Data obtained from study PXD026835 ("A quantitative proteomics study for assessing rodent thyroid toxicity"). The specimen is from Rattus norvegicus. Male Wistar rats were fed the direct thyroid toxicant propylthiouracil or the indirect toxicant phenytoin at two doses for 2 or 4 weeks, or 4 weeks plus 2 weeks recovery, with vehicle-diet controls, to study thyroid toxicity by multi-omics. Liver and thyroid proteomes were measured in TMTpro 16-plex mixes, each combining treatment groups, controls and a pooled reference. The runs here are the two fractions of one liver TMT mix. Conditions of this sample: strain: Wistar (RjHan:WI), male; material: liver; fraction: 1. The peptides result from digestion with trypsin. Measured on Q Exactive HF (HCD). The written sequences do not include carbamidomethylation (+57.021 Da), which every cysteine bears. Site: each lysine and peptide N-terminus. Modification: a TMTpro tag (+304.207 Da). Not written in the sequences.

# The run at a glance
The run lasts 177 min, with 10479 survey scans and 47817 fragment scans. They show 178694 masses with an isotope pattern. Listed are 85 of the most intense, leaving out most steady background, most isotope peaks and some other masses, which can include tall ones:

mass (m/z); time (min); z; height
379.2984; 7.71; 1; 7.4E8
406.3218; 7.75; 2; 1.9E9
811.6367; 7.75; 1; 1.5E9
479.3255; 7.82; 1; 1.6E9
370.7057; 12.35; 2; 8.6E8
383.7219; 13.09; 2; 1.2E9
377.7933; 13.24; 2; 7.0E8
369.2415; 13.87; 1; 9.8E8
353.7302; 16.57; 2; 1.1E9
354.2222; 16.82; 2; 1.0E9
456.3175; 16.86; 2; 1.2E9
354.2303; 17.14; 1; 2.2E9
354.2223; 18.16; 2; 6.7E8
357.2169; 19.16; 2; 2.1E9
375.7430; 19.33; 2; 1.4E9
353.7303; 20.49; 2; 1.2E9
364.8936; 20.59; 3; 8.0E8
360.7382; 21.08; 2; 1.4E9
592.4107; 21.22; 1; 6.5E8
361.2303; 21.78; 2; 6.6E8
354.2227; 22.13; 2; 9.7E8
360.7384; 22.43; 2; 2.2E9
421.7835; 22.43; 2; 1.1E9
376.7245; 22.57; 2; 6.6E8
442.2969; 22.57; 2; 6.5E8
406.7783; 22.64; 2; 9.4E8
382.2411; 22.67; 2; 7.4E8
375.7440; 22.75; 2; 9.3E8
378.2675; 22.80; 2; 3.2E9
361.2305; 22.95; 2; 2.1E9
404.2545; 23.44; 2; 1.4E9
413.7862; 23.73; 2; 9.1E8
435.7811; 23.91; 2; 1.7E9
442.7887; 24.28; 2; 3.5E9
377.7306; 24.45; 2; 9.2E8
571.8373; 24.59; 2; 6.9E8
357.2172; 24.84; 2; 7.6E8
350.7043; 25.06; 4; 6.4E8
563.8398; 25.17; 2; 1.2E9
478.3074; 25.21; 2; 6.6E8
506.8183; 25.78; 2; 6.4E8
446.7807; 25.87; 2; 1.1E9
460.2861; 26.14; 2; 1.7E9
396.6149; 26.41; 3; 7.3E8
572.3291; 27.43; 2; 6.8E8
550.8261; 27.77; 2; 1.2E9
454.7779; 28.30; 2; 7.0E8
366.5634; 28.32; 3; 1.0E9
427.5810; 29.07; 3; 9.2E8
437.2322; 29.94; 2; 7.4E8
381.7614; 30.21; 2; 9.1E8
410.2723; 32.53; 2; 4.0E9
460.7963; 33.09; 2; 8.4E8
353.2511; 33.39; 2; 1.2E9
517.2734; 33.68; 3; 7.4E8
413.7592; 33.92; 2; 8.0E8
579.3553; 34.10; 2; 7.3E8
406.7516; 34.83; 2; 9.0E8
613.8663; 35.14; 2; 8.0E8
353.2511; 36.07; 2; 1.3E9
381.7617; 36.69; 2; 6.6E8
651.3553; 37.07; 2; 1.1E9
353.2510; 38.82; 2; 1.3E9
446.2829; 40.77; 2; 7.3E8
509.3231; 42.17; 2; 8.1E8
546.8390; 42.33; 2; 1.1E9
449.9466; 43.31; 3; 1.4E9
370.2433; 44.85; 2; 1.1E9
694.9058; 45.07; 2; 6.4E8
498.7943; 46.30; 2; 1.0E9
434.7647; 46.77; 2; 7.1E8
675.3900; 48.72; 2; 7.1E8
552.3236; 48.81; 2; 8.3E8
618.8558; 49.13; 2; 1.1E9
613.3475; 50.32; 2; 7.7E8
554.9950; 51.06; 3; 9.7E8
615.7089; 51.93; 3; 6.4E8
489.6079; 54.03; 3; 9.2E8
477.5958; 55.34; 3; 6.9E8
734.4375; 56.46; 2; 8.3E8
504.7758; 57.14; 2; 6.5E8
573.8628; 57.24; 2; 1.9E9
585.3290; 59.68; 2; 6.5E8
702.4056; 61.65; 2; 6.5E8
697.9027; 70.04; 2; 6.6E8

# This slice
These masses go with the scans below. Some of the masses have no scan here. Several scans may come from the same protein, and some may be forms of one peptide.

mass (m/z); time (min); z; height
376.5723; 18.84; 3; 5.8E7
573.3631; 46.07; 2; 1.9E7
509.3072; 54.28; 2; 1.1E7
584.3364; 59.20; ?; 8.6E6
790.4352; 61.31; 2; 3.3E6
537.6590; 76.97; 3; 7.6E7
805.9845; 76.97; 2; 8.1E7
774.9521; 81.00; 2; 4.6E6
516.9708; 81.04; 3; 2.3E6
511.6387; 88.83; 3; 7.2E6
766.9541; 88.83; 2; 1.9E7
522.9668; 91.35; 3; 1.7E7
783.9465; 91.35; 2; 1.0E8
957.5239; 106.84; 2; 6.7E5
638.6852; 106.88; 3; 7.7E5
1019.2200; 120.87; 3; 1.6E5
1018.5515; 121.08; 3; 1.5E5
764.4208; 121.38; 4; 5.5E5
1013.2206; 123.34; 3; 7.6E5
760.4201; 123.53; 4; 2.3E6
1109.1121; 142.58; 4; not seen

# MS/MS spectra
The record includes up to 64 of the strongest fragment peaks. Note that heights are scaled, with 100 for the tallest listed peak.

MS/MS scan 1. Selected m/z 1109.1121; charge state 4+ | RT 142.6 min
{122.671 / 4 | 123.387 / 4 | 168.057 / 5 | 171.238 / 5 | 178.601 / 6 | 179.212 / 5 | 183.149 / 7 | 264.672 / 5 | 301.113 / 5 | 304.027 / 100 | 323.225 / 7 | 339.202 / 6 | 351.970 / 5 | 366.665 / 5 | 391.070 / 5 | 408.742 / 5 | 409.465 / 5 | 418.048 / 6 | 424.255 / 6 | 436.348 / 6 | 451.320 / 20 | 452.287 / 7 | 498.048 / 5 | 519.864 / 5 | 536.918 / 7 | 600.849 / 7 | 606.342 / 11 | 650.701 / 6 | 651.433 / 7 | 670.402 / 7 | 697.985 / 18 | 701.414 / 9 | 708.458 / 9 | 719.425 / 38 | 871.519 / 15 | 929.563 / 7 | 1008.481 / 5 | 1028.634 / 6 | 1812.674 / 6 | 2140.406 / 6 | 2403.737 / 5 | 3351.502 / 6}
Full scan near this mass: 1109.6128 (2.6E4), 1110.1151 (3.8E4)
Peptide: EATIPIVNGLSDLYHPIQILADYLTLQEHYGSLK
Confidence: 60%
Next best: none of these (prob. 40%)
From: Ornithine transcarbamylase, mitochondrial (Otc, P00481), if the peptide is right
Assignments:
339.202,int. PIQ
424.255,int. PIVN
451.320,y1+
452.287,int. PIQI
606.342,b3+
651.433,y3+
701.414,b4-H2O+
708.458,y4+
719.425,b4+
871.519,y5+
929.563,b6+
1028.634,b7+

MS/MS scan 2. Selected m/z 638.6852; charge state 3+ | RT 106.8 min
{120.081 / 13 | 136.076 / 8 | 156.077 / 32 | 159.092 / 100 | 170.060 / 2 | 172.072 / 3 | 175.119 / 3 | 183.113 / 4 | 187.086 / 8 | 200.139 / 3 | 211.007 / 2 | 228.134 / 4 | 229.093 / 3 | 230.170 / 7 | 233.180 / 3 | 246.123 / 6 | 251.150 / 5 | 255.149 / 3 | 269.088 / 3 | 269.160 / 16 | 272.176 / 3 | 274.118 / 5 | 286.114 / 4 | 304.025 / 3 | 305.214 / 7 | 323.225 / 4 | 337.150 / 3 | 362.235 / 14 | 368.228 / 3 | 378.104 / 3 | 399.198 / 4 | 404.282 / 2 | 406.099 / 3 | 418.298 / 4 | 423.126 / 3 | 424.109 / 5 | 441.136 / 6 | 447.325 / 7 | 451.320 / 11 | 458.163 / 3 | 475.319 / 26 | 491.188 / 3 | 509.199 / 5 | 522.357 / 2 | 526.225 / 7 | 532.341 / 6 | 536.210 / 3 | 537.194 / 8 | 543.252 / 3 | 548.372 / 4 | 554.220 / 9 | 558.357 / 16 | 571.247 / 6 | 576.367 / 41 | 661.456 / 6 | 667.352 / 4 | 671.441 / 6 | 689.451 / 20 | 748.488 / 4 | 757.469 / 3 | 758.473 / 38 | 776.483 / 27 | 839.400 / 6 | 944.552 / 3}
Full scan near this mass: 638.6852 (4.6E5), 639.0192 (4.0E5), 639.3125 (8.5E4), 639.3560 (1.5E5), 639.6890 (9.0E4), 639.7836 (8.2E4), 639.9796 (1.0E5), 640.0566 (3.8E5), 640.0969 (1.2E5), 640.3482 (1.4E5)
Peptide: GLTLSWIGDGNNILH
Confidence: 99%
Next best: n/a
From: Ornithine transcarbamylase, mitochondrial (Otc, P00481)
Assignments:
156.077,y1+
159.092,W immonium
172.072,int. GN
200.139,int. NI-CO
228.134,int. NI
229.093,int. NN
246.123,int. SW-CO
251.150,y2-H2O+
269.160,y2+
274.118,int. SW
286.114,int. GNN
305.214,tag ion
362.235,b1+
399.198,int. GNNI
447.325,a2+
475.319,b2+
548.372,a3+
558.357,b3-H2O+
576.367,b3+
661.456,a4+
667.352,y6+
671.441,b4-H2O+
689.451,b4+
748.488,a5+
758.473,b5-H2O+
776.483,b5+
839.400,y8+
944.552,b6-H2O+

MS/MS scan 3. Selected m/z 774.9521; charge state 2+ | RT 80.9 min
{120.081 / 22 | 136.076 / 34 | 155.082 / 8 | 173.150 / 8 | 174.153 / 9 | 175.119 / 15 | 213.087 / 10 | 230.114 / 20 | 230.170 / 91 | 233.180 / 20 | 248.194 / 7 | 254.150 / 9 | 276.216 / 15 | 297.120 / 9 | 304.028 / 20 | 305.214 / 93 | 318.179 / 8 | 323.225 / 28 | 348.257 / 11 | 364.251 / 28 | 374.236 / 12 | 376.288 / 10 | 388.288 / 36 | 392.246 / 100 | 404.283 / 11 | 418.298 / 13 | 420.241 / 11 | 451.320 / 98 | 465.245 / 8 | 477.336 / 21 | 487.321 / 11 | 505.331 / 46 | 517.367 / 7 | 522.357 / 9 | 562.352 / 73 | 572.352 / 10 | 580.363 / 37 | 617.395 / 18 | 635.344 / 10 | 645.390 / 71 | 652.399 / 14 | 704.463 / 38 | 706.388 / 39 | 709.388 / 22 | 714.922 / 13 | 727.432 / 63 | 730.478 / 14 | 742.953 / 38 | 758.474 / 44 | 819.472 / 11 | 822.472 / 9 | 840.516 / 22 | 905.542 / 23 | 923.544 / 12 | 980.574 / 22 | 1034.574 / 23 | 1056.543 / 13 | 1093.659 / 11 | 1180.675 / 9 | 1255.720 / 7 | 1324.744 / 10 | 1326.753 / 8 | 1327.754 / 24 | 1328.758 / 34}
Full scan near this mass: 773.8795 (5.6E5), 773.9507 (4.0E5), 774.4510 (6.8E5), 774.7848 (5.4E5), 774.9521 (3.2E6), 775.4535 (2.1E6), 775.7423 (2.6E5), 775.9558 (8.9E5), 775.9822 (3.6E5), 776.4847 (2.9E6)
Peptide: SLGM(ox)IFEK
Confidence: 99%
Next best: n/a
From: Ornithine transcarbamylase, mitochondrial (Otc, P00481)
Assignments:
120.081,F immonium
305.214,tag ion
364.251,a1+
392.246,b1+
451.320,y1+
477.336,a2+
487.321,b2-H2O+
505.331,b2+
562.352,b3+
580.363,y2+
645.390,b4-CH4SO+
709.388,b4+
727.432,y3+
742.953,precursor-CH4SO++
758.474,b5-CH4SO+
822.472,b5+
840.516,y4+
905.542,b6-CH4SO+
980.574,y6-CH4SO+
1093.659,y7-CH4SO+

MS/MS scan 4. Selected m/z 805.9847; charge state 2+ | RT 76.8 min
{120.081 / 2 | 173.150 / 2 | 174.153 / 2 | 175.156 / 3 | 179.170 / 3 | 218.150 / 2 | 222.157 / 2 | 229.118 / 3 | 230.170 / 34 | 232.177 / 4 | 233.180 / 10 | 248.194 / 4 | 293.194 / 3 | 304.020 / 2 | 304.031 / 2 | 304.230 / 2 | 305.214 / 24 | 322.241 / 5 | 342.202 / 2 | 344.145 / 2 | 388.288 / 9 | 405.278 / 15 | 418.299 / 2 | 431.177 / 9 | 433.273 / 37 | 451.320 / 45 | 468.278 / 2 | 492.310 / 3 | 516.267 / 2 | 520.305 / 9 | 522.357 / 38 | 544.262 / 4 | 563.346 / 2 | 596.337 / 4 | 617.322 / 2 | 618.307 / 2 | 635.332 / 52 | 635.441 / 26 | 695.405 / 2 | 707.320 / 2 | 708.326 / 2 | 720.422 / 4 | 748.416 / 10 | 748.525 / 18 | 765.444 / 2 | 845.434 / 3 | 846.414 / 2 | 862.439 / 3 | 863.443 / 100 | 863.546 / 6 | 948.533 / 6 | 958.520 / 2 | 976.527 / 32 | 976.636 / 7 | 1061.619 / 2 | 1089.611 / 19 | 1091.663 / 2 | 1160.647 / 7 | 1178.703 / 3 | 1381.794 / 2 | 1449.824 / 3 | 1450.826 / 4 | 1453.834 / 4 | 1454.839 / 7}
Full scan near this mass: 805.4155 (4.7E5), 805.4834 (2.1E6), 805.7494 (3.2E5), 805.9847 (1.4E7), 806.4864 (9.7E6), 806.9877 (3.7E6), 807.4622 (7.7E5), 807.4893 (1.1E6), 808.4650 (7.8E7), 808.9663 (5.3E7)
Peptide: QSDLDILAK
Confidence: 99%
Next best: n/a
From: Ornithine transcarbamylase, mitochondrial (Otc, P00481)
Assignments:
229.118,int. DL
305.214,tag ion
342.202,int. LDI
344.145,int. DLD
405.278,a1+
431.177,int. SDLD
433.273,b1+
451.320,y1+
492.310,a2+
520.305,b2+
522.357,y2+
617.322,b3-H2O+
618.307,b3-NH3+
635.332,b3+
635.441,y3+
720.422,a4+
748.416,b4+
748.525,y4+
845.434,b5-H2O+
846.414,b5-NH3+
863.443,b5+
863.546,y5+
948.533,a6+
958.520,b6-H2O+
976.527,b6+
976.636,y6+
1061.619,a7+
1089.611,b7+
1091.663,y7+
1160.647,b8+
1178.703,y8+

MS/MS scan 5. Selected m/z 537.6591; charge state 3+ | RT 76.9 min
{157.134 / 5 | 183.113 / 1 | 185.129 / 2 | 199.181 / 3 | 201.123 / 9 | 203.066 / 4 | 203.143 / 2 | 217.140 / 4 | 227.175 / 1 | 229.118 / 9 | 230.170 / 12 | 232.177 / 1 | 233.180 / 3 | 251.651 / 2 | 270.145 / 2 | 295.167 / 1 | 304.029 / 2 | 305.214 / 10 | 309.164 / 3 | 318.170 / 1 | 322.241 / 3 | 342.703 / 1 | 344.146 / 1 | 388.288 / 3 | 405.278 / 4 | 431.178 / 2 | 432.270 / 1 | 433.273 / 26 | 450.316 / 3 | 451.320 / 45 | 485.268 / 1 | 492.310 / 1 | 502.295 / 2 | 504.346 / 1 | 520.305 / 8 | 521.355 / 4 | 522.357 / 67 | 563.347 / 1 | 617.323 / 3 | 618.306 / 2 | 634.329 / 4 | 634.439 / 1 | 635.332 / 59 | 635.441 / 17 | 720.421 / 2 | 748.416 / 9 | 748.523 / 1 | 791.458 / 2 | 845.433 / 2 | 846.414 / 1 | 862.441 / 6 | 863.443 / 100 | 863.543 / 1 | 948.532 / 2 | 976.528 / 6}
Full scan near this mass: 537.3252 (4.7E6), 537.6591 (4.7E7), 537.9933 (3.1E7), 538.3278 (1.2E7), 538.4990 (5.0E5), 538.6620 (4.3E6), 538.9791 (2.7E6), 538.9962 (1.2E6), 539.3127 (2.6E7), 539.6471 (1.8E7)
Same neutral mass as scan 4, in a different charge state and at about the same time. The peaks in common include scan 4's b3+, b4+, b5+, b6+, y1+, y2+, y3+ and y4+.
Peptide: QSDLDILAK
Confidence: 99%
Next best: n/a
From: Ornithine transcarbamylase, mitochondrial (Otc, P00481)
Assignments:
157.134,int. LA-CO
185.129,int. LA
199.181,int. IL-CO
201.123,int. DL-CO
203.066,int. SD
227.175,int. IL
229.118,int. DL
305.214,tag ion
344.146,int. DLD
405.278,a1+
431.178,int. SDLD
433.273,b1+
451.320,y1+
492.310,a2+
502.295,b2-H2O+
504.346,y2-H2O+
520.305,b2+
522.357,y2+
617.323,b3-H2O+
618.306,b3-NH3+
635.332,b3+
635.441,y3+
720.421,a4+
748.416,b4+
748.523,y4+
845.433,b5-H2O+
846.414,b5-NH3+
863.443,b5+
948.532,a6+
976.528,b6+

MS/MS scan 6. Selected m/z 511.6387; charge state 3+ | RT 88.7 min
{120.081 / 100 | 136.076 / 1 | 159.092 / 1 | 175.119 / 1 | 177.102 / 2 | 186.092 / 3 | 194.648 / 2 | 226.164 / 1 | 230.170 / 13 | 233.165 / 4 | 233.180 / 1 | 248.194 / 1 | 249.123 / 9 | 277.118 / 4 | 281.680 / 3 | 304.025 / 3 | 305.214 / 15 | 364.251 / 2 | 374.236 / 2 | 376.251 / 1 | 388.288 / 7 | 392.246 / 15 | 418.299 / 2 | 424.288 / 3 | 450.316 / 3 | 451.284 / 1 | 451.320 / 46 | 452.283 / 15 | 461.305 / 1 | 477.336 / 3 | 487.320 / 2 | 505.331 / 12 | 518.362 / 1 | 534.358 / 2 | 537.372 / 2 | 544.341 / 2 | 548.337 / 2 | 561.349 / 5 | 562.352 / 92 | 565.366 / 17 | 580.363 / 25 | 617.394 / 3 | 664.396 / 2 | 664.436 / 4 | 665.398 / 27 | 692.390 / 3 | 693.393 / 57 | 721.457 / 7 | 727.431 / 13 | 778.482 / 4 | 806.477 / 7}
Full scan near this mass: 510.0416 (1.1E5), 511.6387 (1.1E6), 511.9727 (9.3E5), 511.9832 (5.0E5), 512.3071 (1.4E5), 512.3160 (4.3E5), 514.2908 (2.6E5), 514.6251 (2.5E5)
Relative to scan 3, the neutral mass is about 16.00 Da lighter. The peaks in common include that scan's b1+, b2+, b3+, y1+, y2+ and y3+. Shifted by that mass: scan 3's b4+ to 693.393, b5+ to 806.477.
Peptide: SLGMIFEK
Confidence: 99%
Next best: n/a
From: Ornithine transcarbamylase, mitochondrial (Otc, P00481)
Assignments:
120.081,F immonium
226.164,y1++
249.123,int. FE-CO
277.118,int. FE
281.680,y2-H2O++
305.214,tag ion
364.251,a1+
392.246,b1+
451.320,y1+
477.336,a2+
487.320,b2-H2O+
505.331,b2+
534.358,a3+
544.341,b3-H2O+
562.352,b3+
580.363,y2+
665.398,a4+
693.393,b4+
727.431,y3+
778.482,a5+
806.477,b5+

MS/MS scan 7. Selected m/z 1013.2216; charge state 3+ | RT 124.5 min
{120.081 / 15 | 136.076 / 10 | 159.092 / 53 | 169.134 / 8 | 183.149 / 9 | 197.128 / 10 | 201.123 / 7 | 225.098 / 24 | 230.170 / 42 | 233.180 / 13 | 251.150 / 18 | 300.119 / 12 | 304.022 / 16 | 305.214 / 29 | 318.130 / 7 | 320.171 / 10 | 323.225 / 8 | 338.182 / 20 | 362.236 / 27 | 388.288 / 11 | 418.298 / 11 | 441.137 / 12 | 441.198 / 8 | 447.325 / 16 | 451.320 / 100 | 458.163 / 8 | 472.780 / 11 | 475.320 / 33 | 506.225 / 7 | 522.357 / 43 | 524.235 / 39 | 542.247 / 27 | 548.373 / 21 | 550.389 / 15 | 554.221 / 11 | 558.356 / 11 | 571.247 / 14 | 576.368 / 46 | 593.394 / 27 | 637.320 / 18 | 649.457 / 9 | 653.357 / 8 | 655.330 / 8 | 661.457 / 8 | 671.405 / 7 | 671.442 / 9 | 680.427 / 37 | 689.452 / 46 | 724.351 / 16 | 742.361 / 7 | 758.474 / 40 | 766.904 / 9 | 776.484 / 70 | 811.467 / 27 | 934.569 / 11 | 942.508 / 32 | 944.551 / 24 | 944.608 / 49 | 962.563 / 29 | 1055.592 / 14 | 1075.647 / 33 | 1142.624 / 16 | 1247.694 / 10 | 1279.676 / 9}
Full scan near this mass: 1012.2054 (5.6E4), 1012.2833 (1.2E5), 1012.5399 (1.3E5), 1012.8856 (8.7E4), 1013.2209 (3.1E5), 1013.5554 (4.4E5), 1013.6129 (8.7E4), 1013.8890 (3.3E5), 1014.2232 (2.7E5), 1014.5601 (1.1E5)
Against scan 2, the neutral mass is about 1123.61 Da heavier. Recurring here: that scan's b1+, b2+, b3+, b4+ and b5+. Shifted by that mass: scan 2's y1+ to 1279.676 (y9+ here).
Peptide: GLTLSWIGDGNNILHSIMMSAAK
Confidence: 99%
Next best: n/a
From: Ornithine transcarbamylase, mitochondrial (Otc, P00481)
Assignments:
159.092,W immonium
201.123,int. LS
225.098,int. HS
251.150,int. LH
305.214,tag ion
320.171,int. LHS-H2O
338.182,int. LHS
362.236,b1+
447.325,a2+
451.320,y1+
475.320,b2+
522.357,y2+
548.373,a3+
558.356,b3-H2O+
576.368,b3+
593.394,y3+
661.457,a4+
671.442,b4-H2O+
680.427,y4+
689.452,b4+
758.474,b5-H2O+
776.484,b5+
811.467,y5+
934.569,a6+
942.508,y6+
944.551,b6-H2O+
962.563,b6+
1055.592,y7+
1075.647,b7+
1142.624,y8+
1247.694,b9+
1279.676,y9+

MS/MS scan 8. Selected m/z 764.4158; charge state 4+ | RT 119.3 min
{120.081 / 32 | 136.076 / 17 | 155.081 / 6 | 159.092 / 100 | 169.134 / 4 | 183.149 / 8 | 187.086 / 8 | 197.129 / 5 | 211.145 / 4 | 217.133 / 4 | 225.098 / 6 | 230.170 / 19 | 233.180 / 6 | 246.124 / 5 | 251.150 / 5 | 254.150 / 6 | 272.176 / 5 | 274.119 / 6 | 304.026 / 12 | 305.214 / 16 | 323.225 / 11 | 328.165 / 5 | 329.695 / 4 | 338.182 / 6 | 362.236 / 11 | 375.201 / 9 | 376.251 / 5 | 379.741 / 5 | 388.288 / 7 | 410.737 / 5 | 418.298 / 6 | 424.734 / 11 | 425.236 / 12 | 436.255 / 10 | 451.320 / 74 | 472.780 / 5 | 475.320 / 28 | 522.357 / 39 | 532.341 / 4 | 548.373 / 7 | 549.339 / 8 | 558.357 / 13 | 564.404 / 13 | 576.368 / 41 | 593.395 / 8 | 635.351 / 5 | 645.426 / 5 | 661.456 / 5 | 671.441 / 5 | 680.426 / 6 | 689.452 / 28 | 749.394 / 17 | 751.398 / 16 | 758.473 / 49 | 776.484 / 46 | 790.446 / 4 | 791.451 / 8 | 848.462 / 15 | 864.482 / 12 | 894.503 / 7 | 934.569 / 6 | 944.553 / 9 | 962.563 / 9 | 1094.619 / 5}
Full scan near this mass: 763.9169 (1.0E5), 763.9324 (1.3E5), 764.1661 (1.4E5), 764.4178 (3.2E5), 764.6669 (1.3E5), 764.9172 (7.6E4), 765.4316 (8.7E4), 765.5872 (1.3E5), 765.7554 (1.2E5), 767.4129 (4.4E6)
Peptide: GLTLSWIGDGNNILHSIMM(ox)SAAK via the M+1 peak
Confidence: 50%
Next best: GLTLSWIGDGNNILHSIM(ox)MSAAK via the M+1 peak (prob. 35%)
Same sequence; the site is what is uncertain.
From: Ornithine transcarbamylase, mitochondrial (Otc, P00481)
Assignments for the leading candidate:
159.092,W immonium
225.098,int. HS
246.124,int. SW-CO
251.150,int. LH
274.119,int. SW
305.214,tag ion
338.182,int. LHS
362.236,b1+
451.320,y1+
475.320,b2+
522.357,y2+
548.373,a3+
558.357,b3-H2O+
576.368,b3+
593.395,y3+
661.456,a4+
671.441,b4-H2O+
680.426,y4+
689.452,b4+
758.473,b5-H2O+
776.484,b5+
894.503,y6-CH4SO+
934.569,a6+
944.553,b6-H2O+
962.563,b6+
1094.619,y8-CH4SO+

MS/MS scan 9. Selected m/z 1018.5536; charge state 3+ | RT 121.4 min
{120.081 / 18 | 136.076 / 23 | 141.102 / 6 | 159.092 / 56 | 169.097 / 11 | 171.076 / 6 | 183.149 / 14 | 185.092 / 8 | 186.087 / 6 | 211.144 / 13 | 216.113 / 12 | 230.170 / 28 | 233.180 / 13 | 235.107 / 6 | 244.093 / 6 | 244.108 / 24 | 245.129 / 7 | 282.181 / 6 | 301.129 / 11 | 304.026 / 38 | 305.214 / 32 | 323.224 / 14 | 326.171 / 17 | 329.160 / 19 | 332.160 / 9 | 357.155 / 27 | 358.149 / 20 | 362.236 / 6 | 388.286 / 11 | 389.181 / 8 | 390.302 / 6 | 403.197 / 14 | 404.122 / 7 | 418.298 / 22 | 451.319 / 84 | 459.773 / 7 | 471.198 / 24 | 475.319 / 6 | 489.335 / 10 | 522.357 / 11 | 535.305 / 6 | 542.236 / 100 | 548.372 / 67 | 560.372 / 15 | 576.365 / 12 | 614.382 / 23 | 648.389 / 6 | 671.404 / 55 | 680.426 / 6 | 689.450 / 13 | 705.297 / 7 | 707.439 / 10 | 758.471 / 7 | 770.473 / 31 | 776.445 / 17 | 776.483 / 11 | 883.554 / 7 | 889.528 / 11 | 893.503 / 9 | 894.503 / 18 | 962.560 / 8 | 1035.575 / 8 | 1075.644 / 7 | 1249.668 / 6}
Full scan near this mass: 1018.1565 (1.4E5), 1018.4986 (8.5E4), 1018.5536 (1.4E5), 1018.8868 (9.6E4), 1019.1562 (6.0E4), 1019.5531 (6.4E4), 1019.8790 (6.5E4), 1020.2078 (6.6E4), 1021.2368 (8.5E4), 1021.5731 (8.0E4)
Peptide: GLTLSWIGDGNNILHSIM(ox)MSAAK
Confidence: 45%
Next best: GLTLSWIGDGNNILHSIMM(ox)SAAK (prob. 45%)
Same sequence; the site is what is uncertain.
From: Ornithine transcarbamylase, mitochondrial (Otc, P00481)
Assignments for the leading candidate:
159.092,W immonium
305.214,tag ion
362.236,b1+
451.319,y1+
475.319,b2+
522.357,y2+
548.372,a3+
576.365,b3+
680.426,y4+
689.450,b4+
758.471,b5-H2O+
776.483,b5+
894.503,y6-CH4SO+
962.560,b6+
1075.644,b7+

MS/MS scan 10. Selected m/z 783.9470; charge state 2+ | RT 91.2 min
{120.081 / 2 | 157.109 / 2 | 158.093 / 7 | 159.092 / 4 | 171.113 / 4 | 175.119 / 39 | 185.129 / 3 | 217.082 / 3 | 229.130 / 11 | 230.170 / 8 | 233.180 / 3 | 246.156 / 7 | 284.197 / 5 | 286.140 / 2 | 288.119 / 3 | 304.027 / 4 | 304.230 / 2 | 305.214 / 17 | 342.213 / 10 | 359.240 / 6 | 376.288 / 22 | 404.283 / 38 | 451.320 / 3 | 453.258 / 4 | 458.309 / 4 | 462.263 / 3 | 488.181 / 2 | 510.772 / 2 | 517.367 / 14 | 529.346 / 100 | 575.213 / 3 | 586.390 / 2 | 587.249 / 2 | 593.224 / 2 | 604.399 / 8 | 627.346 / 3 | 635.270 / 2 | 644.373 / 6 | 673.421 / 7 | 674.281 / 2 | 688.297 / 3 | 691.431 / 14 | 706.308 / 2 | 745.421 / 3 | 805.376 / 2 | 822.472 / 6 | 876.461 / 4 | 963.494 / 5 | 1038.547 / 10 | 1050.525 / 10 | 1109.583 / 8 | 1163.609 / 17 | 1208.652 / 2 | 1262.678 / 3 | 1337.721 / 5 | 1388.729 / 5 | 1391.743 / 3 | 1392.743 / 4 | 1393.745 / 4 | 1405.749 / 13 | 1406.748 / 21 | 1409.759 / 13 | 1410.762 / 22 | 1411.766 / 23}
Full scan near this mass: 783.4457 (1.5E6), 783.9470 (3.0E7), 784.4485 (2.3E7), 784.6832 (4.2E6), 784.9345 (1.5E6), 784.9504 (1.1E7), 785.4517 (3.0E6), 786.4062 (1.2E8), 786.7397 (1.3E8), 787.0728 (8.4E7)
Peptide: VLSSMTDAVLAR
Confidence: 99%
Next best: n/a
From: Ornithine transcarbamylase, mitochondrial (Otc, P00481)
Assignments:
157.109,y1-H2O+
158.093,y1-NH3+
171.113,int. AV
175.119,y1+
185.129,int. LA
217.082,int. TD
229.130,y2-NH3+
246.156,y2+
284.197,int. AVL
286.140,int. DAV
288.119,int. TDA
305.214,tag ion
342.213,y3-NH3+
359.240,y3+
376.288,a1+
404.283,b1+
458.309,y4+
517.367,b2+
529.346,y5+
586.390,b3-H2O+
604.399,b3+
627.346,y6-NH3+
644.373,y6+
673.421,b4-H2O+
691.431,b4+
745.421,y7+
822.472,b5+
876.461,y8+
963.494,y9+
1038.547,b7+
1050.525,y10+
1109.583,b8+
1163.609,y11+
1208.652,b9+

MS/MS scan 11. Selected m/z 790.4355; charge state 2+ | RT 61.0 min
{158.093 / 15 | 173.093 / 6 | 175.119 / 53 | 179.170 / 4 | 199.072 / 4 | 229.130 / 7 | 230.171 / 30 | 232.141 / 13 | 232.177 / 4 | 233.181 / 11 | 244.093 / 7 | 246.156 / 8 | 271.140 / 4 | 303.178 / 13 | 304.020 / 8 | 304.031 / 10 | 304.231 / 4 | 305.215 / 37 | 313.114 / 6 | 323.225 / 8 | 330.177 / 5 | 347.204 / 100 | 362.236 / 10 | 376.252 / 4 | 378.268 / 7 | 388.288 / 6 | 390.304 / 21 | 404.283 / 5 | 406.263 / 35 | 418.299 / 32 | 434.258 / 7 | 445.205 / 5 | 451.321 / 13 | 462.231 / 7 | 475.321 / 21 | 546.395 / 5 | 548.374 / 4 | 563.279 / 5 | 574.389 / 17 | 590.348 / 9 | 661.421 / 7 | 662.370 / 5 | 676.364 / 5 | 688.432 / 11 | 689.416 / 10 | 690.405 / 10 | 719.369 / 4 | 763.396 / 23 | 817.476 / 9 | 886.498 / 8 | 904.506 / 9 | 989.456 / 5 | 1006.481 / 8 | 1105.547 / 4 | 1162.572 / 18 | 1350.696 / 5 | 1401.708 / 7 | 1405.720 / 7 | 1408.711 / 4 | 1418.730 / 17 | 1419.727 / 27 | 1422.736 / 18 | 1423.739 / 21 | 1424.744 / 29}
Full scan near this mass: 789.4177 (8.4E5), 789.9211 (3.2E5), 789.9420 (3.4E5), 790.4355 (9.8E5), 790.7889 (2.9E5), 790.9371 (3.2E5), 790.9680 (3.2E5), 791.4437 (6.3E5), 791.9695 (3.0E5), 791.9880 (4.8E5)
Peptide: LGVNESLTDTAR
Confidence: 99%
Next best: n/a
From: Ornithine transcarbamylase, mitochondrial (Otc, P00481)
Assignments:
158.093,y1-NH3+
173.093,int. TA
175.119,y1+
229.130,y2-NH3+
244.093,int. NE
246.156,y2+
271.140,int. GVN
305.215,tag ion
330.177,y3-NH3+
347.204,y3+
390.304,a1+
418.299,b1+
445.205,y4-NH3+
462.231,y4+
475.321,b2+
546.395,a3+
563.279,y5+
574.389,b3+
676.364,y6+
688.432,b4+
763.396,y7+
817.476,b5+
886.498,b6-H2O+
904.506,b6+
989.456,y9-NH3+
1006.481,y9+
1105.547,y10+
1162.572,y11+

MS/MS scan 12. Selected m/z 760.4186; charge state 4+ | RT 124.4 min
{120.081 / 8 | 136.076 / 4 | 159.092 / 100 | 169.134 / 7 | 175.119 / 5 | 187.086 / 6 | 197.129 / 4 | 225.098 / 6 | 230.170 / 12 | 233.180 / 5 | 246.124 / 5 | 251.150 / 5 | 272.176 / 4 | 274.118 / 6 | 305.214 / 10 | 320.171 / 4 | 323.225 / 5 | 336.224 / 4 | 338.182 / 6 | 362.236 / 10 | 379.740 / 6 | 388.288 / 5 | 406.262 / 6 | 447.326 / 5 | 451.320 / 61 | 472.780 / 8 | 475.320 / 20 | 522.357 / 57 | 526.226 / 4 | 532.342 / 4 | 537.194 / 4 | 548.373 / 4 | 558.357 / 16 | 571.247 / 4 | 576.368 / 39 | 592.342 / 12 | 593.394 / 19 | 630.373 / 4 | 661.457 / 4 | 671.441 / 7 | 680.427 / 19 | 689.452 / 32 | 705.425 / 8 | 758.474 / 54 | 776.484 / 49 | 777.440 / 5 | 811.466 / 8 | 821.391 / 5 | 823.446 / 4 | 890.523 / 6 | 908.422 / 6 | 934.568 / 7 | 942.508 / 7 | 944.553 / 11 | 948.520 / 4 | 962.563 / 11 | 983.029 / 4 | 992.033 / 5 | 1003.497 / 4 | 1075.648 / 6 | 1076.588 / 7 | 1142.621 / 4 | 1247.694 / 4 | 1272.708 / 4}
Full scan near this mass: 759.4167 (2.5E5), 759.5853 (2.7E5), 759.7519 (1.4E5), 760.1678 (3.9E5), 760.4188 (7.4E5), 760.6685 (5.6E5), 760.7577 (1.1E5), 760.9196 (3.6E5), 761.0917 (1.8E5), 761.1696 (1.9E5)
Peptide: GLTLSWIGDGNNILHSIMMSAAK via the M+1 peak
Confidence: 99%
Next best: n/a
From: Ornithine transcarbamylase, mitochondrial (Otc, P00481)
Assignments:
159.092,W immonium
225.098,int. HS
246.124,int. SW-CO
251.150,int. LH
274.118,int. SW
305.214,tag ion
320.171,int. LHS-H2O
338.182,int. LHS
362.236,b1+
447.326,a2+
451.320,y1+
475.320,b2+
522.357,y2+
548.373,a3+
558.357,b3-H2O+
576.368,b3+
593.394,y3+
661.457,a4+
671.441,b4-H2O+
680.427,y4+
689.452,b4+
758.474,b5-H2O+
776.484,b5+
811.466,y5+
934.568,a6+
942.508,y6+
944.553,b6-H2O+
948.520,b15++
962.563,b6+
983.029,b16-H2O++
992.033,b16++
1075.648,b7+
1142.621,y8+
1247.694,b9+

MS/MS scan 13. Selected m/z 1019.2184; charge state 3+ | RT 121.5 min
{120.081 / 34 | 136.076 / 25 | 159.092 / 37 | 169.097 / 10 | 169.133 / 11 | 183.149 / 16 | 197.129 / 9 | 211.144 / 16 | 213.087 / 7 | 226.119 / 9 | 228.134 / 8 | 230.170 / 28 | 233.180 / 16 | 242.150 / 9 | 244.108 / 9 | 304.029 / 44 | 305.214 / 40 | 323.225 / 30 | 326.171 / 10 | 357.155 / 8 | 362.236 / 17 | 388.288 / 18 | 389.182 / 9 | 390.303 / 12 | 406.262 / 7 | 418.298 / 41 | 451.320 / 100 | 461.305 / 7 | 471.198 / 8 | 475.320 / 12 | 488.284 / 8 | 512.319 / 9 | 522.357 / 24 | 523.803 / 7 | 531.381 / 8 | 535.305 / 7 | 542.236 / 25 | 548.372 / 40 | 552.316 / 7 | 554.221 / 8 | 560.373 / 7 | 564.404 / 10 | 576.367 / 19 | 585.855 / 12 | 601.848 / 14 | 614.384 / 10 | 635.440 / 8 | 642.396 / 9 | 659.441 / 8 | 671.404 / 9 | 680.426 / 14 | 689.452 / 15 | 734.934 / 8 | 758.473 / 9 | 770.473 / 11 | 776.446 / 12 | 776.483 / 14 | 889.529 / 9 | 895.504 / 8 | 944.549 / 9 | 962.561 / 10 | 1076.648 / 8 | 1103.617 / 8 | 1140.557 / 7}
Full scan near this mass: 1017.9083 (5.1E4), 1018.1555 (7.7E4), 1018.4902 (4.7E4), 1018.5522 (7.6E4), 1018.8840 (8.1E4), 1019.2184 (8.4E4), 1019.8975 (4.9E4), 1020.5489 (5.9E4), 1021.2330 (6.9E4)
Peptide: GLTLSWIGDGNNILHSIM(ox)MSAAK via the M+2 peak
Confidence: 35%
Next best: GLTLSWIGDGNNILHSIMM(ox)SAAK via the M+2 peak (prob. 35%); GLTLSWIGDGN(deam)NILHSIM(ox)MSAAK via the M+1 peak (prob. 10%); GLTLSWIGDGNN(deam)ILHSIM(ox)MSAAK via the M+1 peak (prob. 10%)
From: Ornithine transcarbamylase, mitochondrial (Otc, P00481)
Assignments for the leading candidate:
159.092,W immonium
305.214,tag ion
362.236,b1+
451.320,y1+
475.320,b2+
522.357,y2+
548.372,a3+
576.367,b3+
680.426,y4+
689.452,b4+
758.473,b5-H2O+
776.483,b5+
944.549,b6-H2O+
962.561,b6+

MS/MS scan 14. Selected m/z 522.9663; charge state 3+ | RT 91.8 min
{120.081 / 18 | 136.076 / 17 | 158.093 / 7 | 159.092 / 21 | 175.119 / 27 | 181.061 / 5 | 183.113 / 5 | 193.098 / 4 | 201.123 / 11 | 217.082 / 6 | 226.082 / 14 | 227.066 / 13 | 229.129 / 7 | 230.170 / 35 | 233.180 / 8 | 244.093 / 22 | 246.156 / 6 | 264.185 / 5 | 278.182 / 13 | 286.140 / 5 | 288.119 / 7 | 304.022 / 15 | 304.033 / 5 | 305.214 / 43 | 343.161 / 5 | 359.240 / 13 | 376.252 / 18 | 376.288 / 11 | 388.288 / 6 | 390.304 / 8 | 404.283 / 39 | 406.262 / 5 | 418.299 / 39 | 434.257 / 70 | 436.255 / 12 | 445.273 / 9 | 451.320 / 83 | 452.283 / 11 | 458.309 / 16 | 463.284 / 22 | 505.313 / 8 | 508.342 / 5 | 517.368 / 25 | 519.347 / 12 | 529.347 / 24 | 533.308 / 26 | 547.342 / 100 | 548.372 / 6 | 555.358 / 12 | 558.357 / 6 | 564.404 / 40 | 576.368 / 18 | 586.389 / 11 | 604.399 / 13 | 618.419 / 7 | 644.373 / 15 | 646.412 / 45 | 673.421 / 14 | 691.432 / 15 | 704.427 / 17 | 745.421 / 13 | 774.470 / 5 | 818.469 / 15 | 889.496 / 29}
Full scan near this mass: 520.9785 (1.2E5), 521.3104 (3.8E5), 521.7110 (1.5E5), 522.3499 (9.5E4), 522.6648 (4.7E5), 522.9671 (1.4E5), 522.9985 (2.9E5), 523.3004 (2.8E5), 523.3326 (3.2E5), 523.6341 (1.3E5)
Same neutral mass as scan 10, at another charge. Shared peaks include that scan's b4+, y1+, y2+, y3+, y4+, y5+, y6+ and y7+.
Peptide: VLSSMTDAVLAR
Confidence: 99%
Next best: n/a
From: Ornithine transcarbamylase, mitochondrial (Otc, P00481)
Assignments:
158.093,y1-NH3+
175.119,y1+
229.129,y2-NH3+
246.156,y2+
286.140,int. DAV
288.119,int. TDA
305.214,tag ion
359.240,y3+
376.288,a1+
404.283,b1+
458.309,y4+
517.368,b2+
529.347,y5+
586.389,b3-H2O+
604.399,b3+
644.373,y6+
673.421,b4-H2O+
691.432,b4+
745.421,y7+

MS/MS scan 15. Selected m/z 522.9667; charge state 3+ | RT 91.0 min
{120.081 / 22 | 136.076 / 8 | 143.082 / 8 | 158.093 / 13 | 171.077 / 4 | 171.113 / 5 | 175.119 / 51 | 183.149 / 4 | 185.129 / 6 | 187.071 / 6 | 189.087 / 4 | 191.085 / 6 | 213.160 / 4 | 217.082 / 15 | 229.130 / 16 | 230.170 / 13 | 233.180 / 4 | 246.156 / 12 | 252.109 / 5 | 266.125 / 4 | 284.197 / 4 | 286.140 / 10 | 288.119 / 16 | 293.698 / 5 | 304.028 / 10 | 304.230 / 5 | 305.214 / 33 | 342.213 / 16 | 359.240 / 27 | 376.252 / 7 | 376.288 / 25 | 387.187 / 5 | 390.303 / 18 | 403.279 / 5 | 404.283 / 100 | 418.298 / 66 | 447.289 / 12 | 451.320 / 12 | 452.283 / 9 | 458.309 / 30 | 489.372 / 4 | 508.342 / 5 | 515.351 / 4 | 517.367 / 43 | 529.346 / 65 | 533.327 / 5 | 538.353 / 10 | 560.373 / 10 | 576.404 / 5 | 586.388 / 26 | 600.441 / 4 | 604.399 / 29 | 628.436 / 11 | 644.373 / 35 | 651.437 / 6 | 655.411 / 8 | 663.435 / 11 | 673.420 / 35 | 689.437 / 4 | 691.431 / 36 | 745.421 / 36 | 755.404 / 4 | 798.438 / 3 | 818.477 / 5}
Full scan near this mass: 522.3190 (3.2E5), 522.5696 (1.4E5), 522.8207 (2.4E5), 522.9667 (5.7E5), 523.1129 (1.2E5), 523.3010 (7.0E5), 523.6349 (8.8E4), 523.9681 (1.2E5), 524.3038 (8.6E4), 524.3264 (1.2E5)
The same neutral mass as scan 10, in a different charge state and at about the same time. Shared peaks include scan 10's b4+, y1+, y2+, y3+, y4+, y5+, y6+ and y7+.
Peptide: VLSSMTDAVLAR
Confidence: 99%
Next best: n/a
From: Ornithine transcarbamylase, mitochondrial (Otc, P00481)
Assignments:
158.093,y1-NH3+
171.113,int. AV
175.119,y1+
185.129,int. LA
187.071,int. DA
189.087,int. TD-CO
213.160,int. VL
217.082,int. TD
229.130,y2-NH3+
246.156,y2+
284.197,int. AVL
286.140,int. DAV
288.119,int. TDA
305.214,tag ion
342.213,y3-NH3+
359.240,y3+
376.288,a1+
387.187,int. TDAV
404.283,b1+
458.309,y4+
489.372,a2+
517.367,b2+
529.346,y5+
576.404,a3+
586.388,b3-H2O+
604.399,b3+
644.373,y6+
663.435,a4+
673.420,b4-H2O+
691.431,b4+
745.421,y7+

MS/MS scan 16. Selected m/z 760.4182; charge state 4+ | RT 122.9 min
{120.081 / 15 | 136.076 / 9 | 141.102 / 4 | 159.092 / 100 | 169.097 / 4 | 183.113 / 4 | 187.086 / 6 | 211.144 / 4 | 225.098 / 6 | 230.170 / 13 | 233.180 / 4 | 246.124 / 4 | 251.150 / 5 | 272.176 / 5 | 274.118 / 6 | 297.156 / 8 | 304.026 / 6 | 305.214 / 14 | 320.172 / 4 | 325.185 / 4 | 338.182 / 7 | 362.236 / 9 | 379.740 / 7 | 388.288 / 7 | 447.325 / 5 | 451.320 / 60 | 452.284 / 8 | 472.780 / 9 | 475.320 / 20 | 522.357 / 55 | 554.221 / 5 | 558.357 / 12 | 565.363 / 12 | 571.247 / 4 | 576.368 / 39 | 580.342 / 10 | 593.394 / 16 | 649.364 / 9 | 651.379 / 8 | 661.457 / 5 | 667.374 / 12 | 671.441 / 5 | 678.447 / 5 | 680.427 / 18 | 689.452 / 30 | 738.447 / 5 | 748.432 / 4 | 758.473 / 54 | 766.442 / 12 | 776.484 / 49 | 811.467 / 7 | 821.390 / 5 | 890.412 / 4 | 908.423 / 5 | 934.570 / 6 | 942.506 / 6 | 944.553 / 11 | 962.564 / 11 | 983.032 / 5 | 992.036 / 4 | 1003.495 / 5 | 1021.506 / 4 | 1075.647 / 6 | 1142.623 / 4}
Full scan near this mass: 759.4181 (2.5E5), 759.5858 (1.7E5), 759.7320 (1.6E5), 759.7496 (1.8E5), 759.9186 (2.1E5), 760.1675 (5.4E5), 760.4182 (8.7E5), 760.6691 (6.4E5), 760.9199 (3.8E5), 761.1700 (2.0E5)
Peptide: GLTLSWIGDGNNILHSIMMSAAK via the M+1 peak
Confidence: 99%
Next best: n/a
From: Ornithine transcarbamylase, mitochondrial (Otc, P00481)
Assignments:
159.092,W immonium
225.098,int. HS
246.124,int. SW-CO
251.150,int. LH
274.118,int. SW
305.214,tag ion
320.172,int. LHS-H2O
338.182,int. LHS
362.236,b1+
447.325,a2+
451.320,y1+
475.320,b2+
522.357,y2+
558.357,b3-H2O+
576.368,b3+
593.394,y3+
661.457,a4+
671.441,b4-H2O+
680.427,y4+
689.452,b4+
758.473,b5-H2O+
776.484,b5+
811.467,y5+
934.570,a6+
942.506,y6+
944.553,b6-H2O+
962.564,b6+
983.032,b16-H2O++
992.036,b16++
1075.647,b7+
1142.623,y8+

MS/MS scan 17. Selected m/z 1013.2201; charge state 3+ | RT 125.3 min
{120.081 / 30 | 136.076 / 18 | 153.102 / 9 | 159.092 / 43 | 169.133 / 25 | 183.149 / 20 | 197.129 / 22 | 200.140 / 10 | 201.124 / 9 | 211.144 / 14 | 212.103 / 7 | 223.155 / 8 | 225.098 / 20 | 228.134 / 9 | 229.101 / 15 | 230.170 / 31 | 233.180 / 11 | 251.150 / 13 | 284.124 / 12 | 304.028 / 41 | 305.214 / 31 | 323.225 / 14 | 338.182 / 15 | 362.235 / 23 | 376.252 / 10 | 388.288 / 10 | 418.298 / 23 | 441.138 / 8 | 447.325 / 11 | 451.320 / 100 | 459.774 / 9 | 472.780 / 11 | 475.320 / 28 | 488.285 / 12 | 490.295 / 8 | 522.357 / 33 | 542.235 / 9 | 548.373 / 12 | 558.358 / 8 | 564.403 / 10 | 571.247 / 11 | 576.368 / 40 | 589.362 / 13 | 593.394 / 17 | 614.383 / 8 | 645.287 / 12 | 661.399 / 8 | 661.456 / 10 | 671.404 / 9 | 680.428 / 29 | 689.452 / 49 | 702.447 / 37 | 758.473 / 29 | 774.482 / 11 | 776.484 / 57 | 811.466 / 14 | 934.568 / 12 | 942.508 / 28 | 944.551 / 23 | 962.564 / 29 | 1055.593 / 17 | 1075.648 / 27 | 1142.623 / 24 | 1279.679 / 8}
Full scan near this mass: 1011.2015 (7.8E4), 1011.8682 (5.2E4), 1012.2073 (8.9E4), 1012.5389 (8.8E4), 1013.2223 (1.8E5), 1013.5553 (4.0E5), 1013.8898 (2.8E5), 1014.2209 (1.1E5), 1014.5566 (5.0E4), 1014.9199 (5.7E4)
Same precursor as scan 7. The peaks in common include that scan's y2+, y3+, y4+, y5+, y6+, y7+, y8+ and y9+.
Peptide: GLTLSWIGDGNNILHSIMMSAAK
Confidence: 99%
Next best: n/a
From: Ornithine transcarbamylase, mitochondrial (Otc, P00481)
Assignments:
159.092,W immonium
200.140,int. NI-CO
201.124,int. LS
223.155,int. LH-CO
225.098,int. HS
228.134,int. NI
251.150,int. LH
305.214,tag ion
338.182,int. LHS
362.235,b1+
447.325,a2+
451.320,y1+
475.320,b2+
522.357,y2+
548.373,a3+
558.358,b3-H2O+
576.368,b3+
593.394,y3+
661.456,a4+
680.428,y4+
689.452,b4+
758.473,b5-H2O+
776.484,b5+
811.466,y5+
934.568,a6+
942.508,y6+
944.551,b6-H2O+
962.564,b6+
1055.593,y7+
1075.648,b7+
1142.623,y8+
1279.679,y9+

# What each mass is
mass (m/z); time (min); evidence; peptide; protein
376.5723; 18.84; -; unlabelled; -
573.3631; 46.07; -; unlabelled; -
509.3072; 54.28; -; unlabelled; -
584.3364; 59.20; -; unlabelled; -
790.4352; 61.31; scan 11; LGVNESLTDTAR; Otc
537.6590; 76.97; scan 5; QSDLDILAK; Otc
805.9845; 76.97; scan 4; QSDLDILAK; Otc
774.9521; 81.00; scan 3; SLGM(ox)IFEK; Otc
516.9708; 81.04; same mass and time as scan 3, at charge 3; SLGM(ox)IFEK; Otc
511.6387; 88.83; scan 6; SLGMIFEK; Otc
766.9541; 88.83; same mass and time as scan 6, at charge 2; SLGMIFEK; Otc
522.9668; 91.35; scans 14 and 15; VLSSMTDAVLAR; Otc
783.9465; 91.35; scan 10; VLSSMTDAVLAR; Otc
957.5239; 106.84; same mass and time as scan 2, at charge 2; GLTLSWIGDGNNILH; Otc
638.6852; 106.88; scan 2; GLTLSWIGDGNNILH; Otc
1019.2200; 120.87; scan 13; GLTLSWIGDGNNILHSIM(ox)MSAAK via the M+2 peak (modification uncertain); Otc
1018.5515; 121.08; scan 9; GLTLSWIGDGNNILHSIM(ox)MSAAK (site uncertain); Otc
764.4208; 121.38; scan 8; GLTLSWIGDGNNILHSIMM(ox)SAAK via the M+1 peak (site uncertain); Otc
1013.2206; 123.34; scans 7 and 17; GLTLSWIGDGNNILHSIMMSAAK; Otc
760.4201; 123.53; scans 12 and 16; GLTLSWIGDGNNILHSIMMSAAK via the M+1 peak; Otc
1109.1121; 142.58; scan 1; EATIPIVNGLSDLYHPIQILADYLTLQEHYGSLK (uncertain); Otc, if the peptide is right

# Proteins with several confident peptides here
- Scans 2, 3, 4, 5, 6, 7, 8, 9, 10, 11, 12, 13, 14, 15, 16 and 17: 6 peptides of Ornithine transcarbamylase, mitochondrial (Otc, P00481). These scans cover residues 81-88, 118-141, 145-153 and 188-210 of its 354 residues. Scan 1 may belong here too.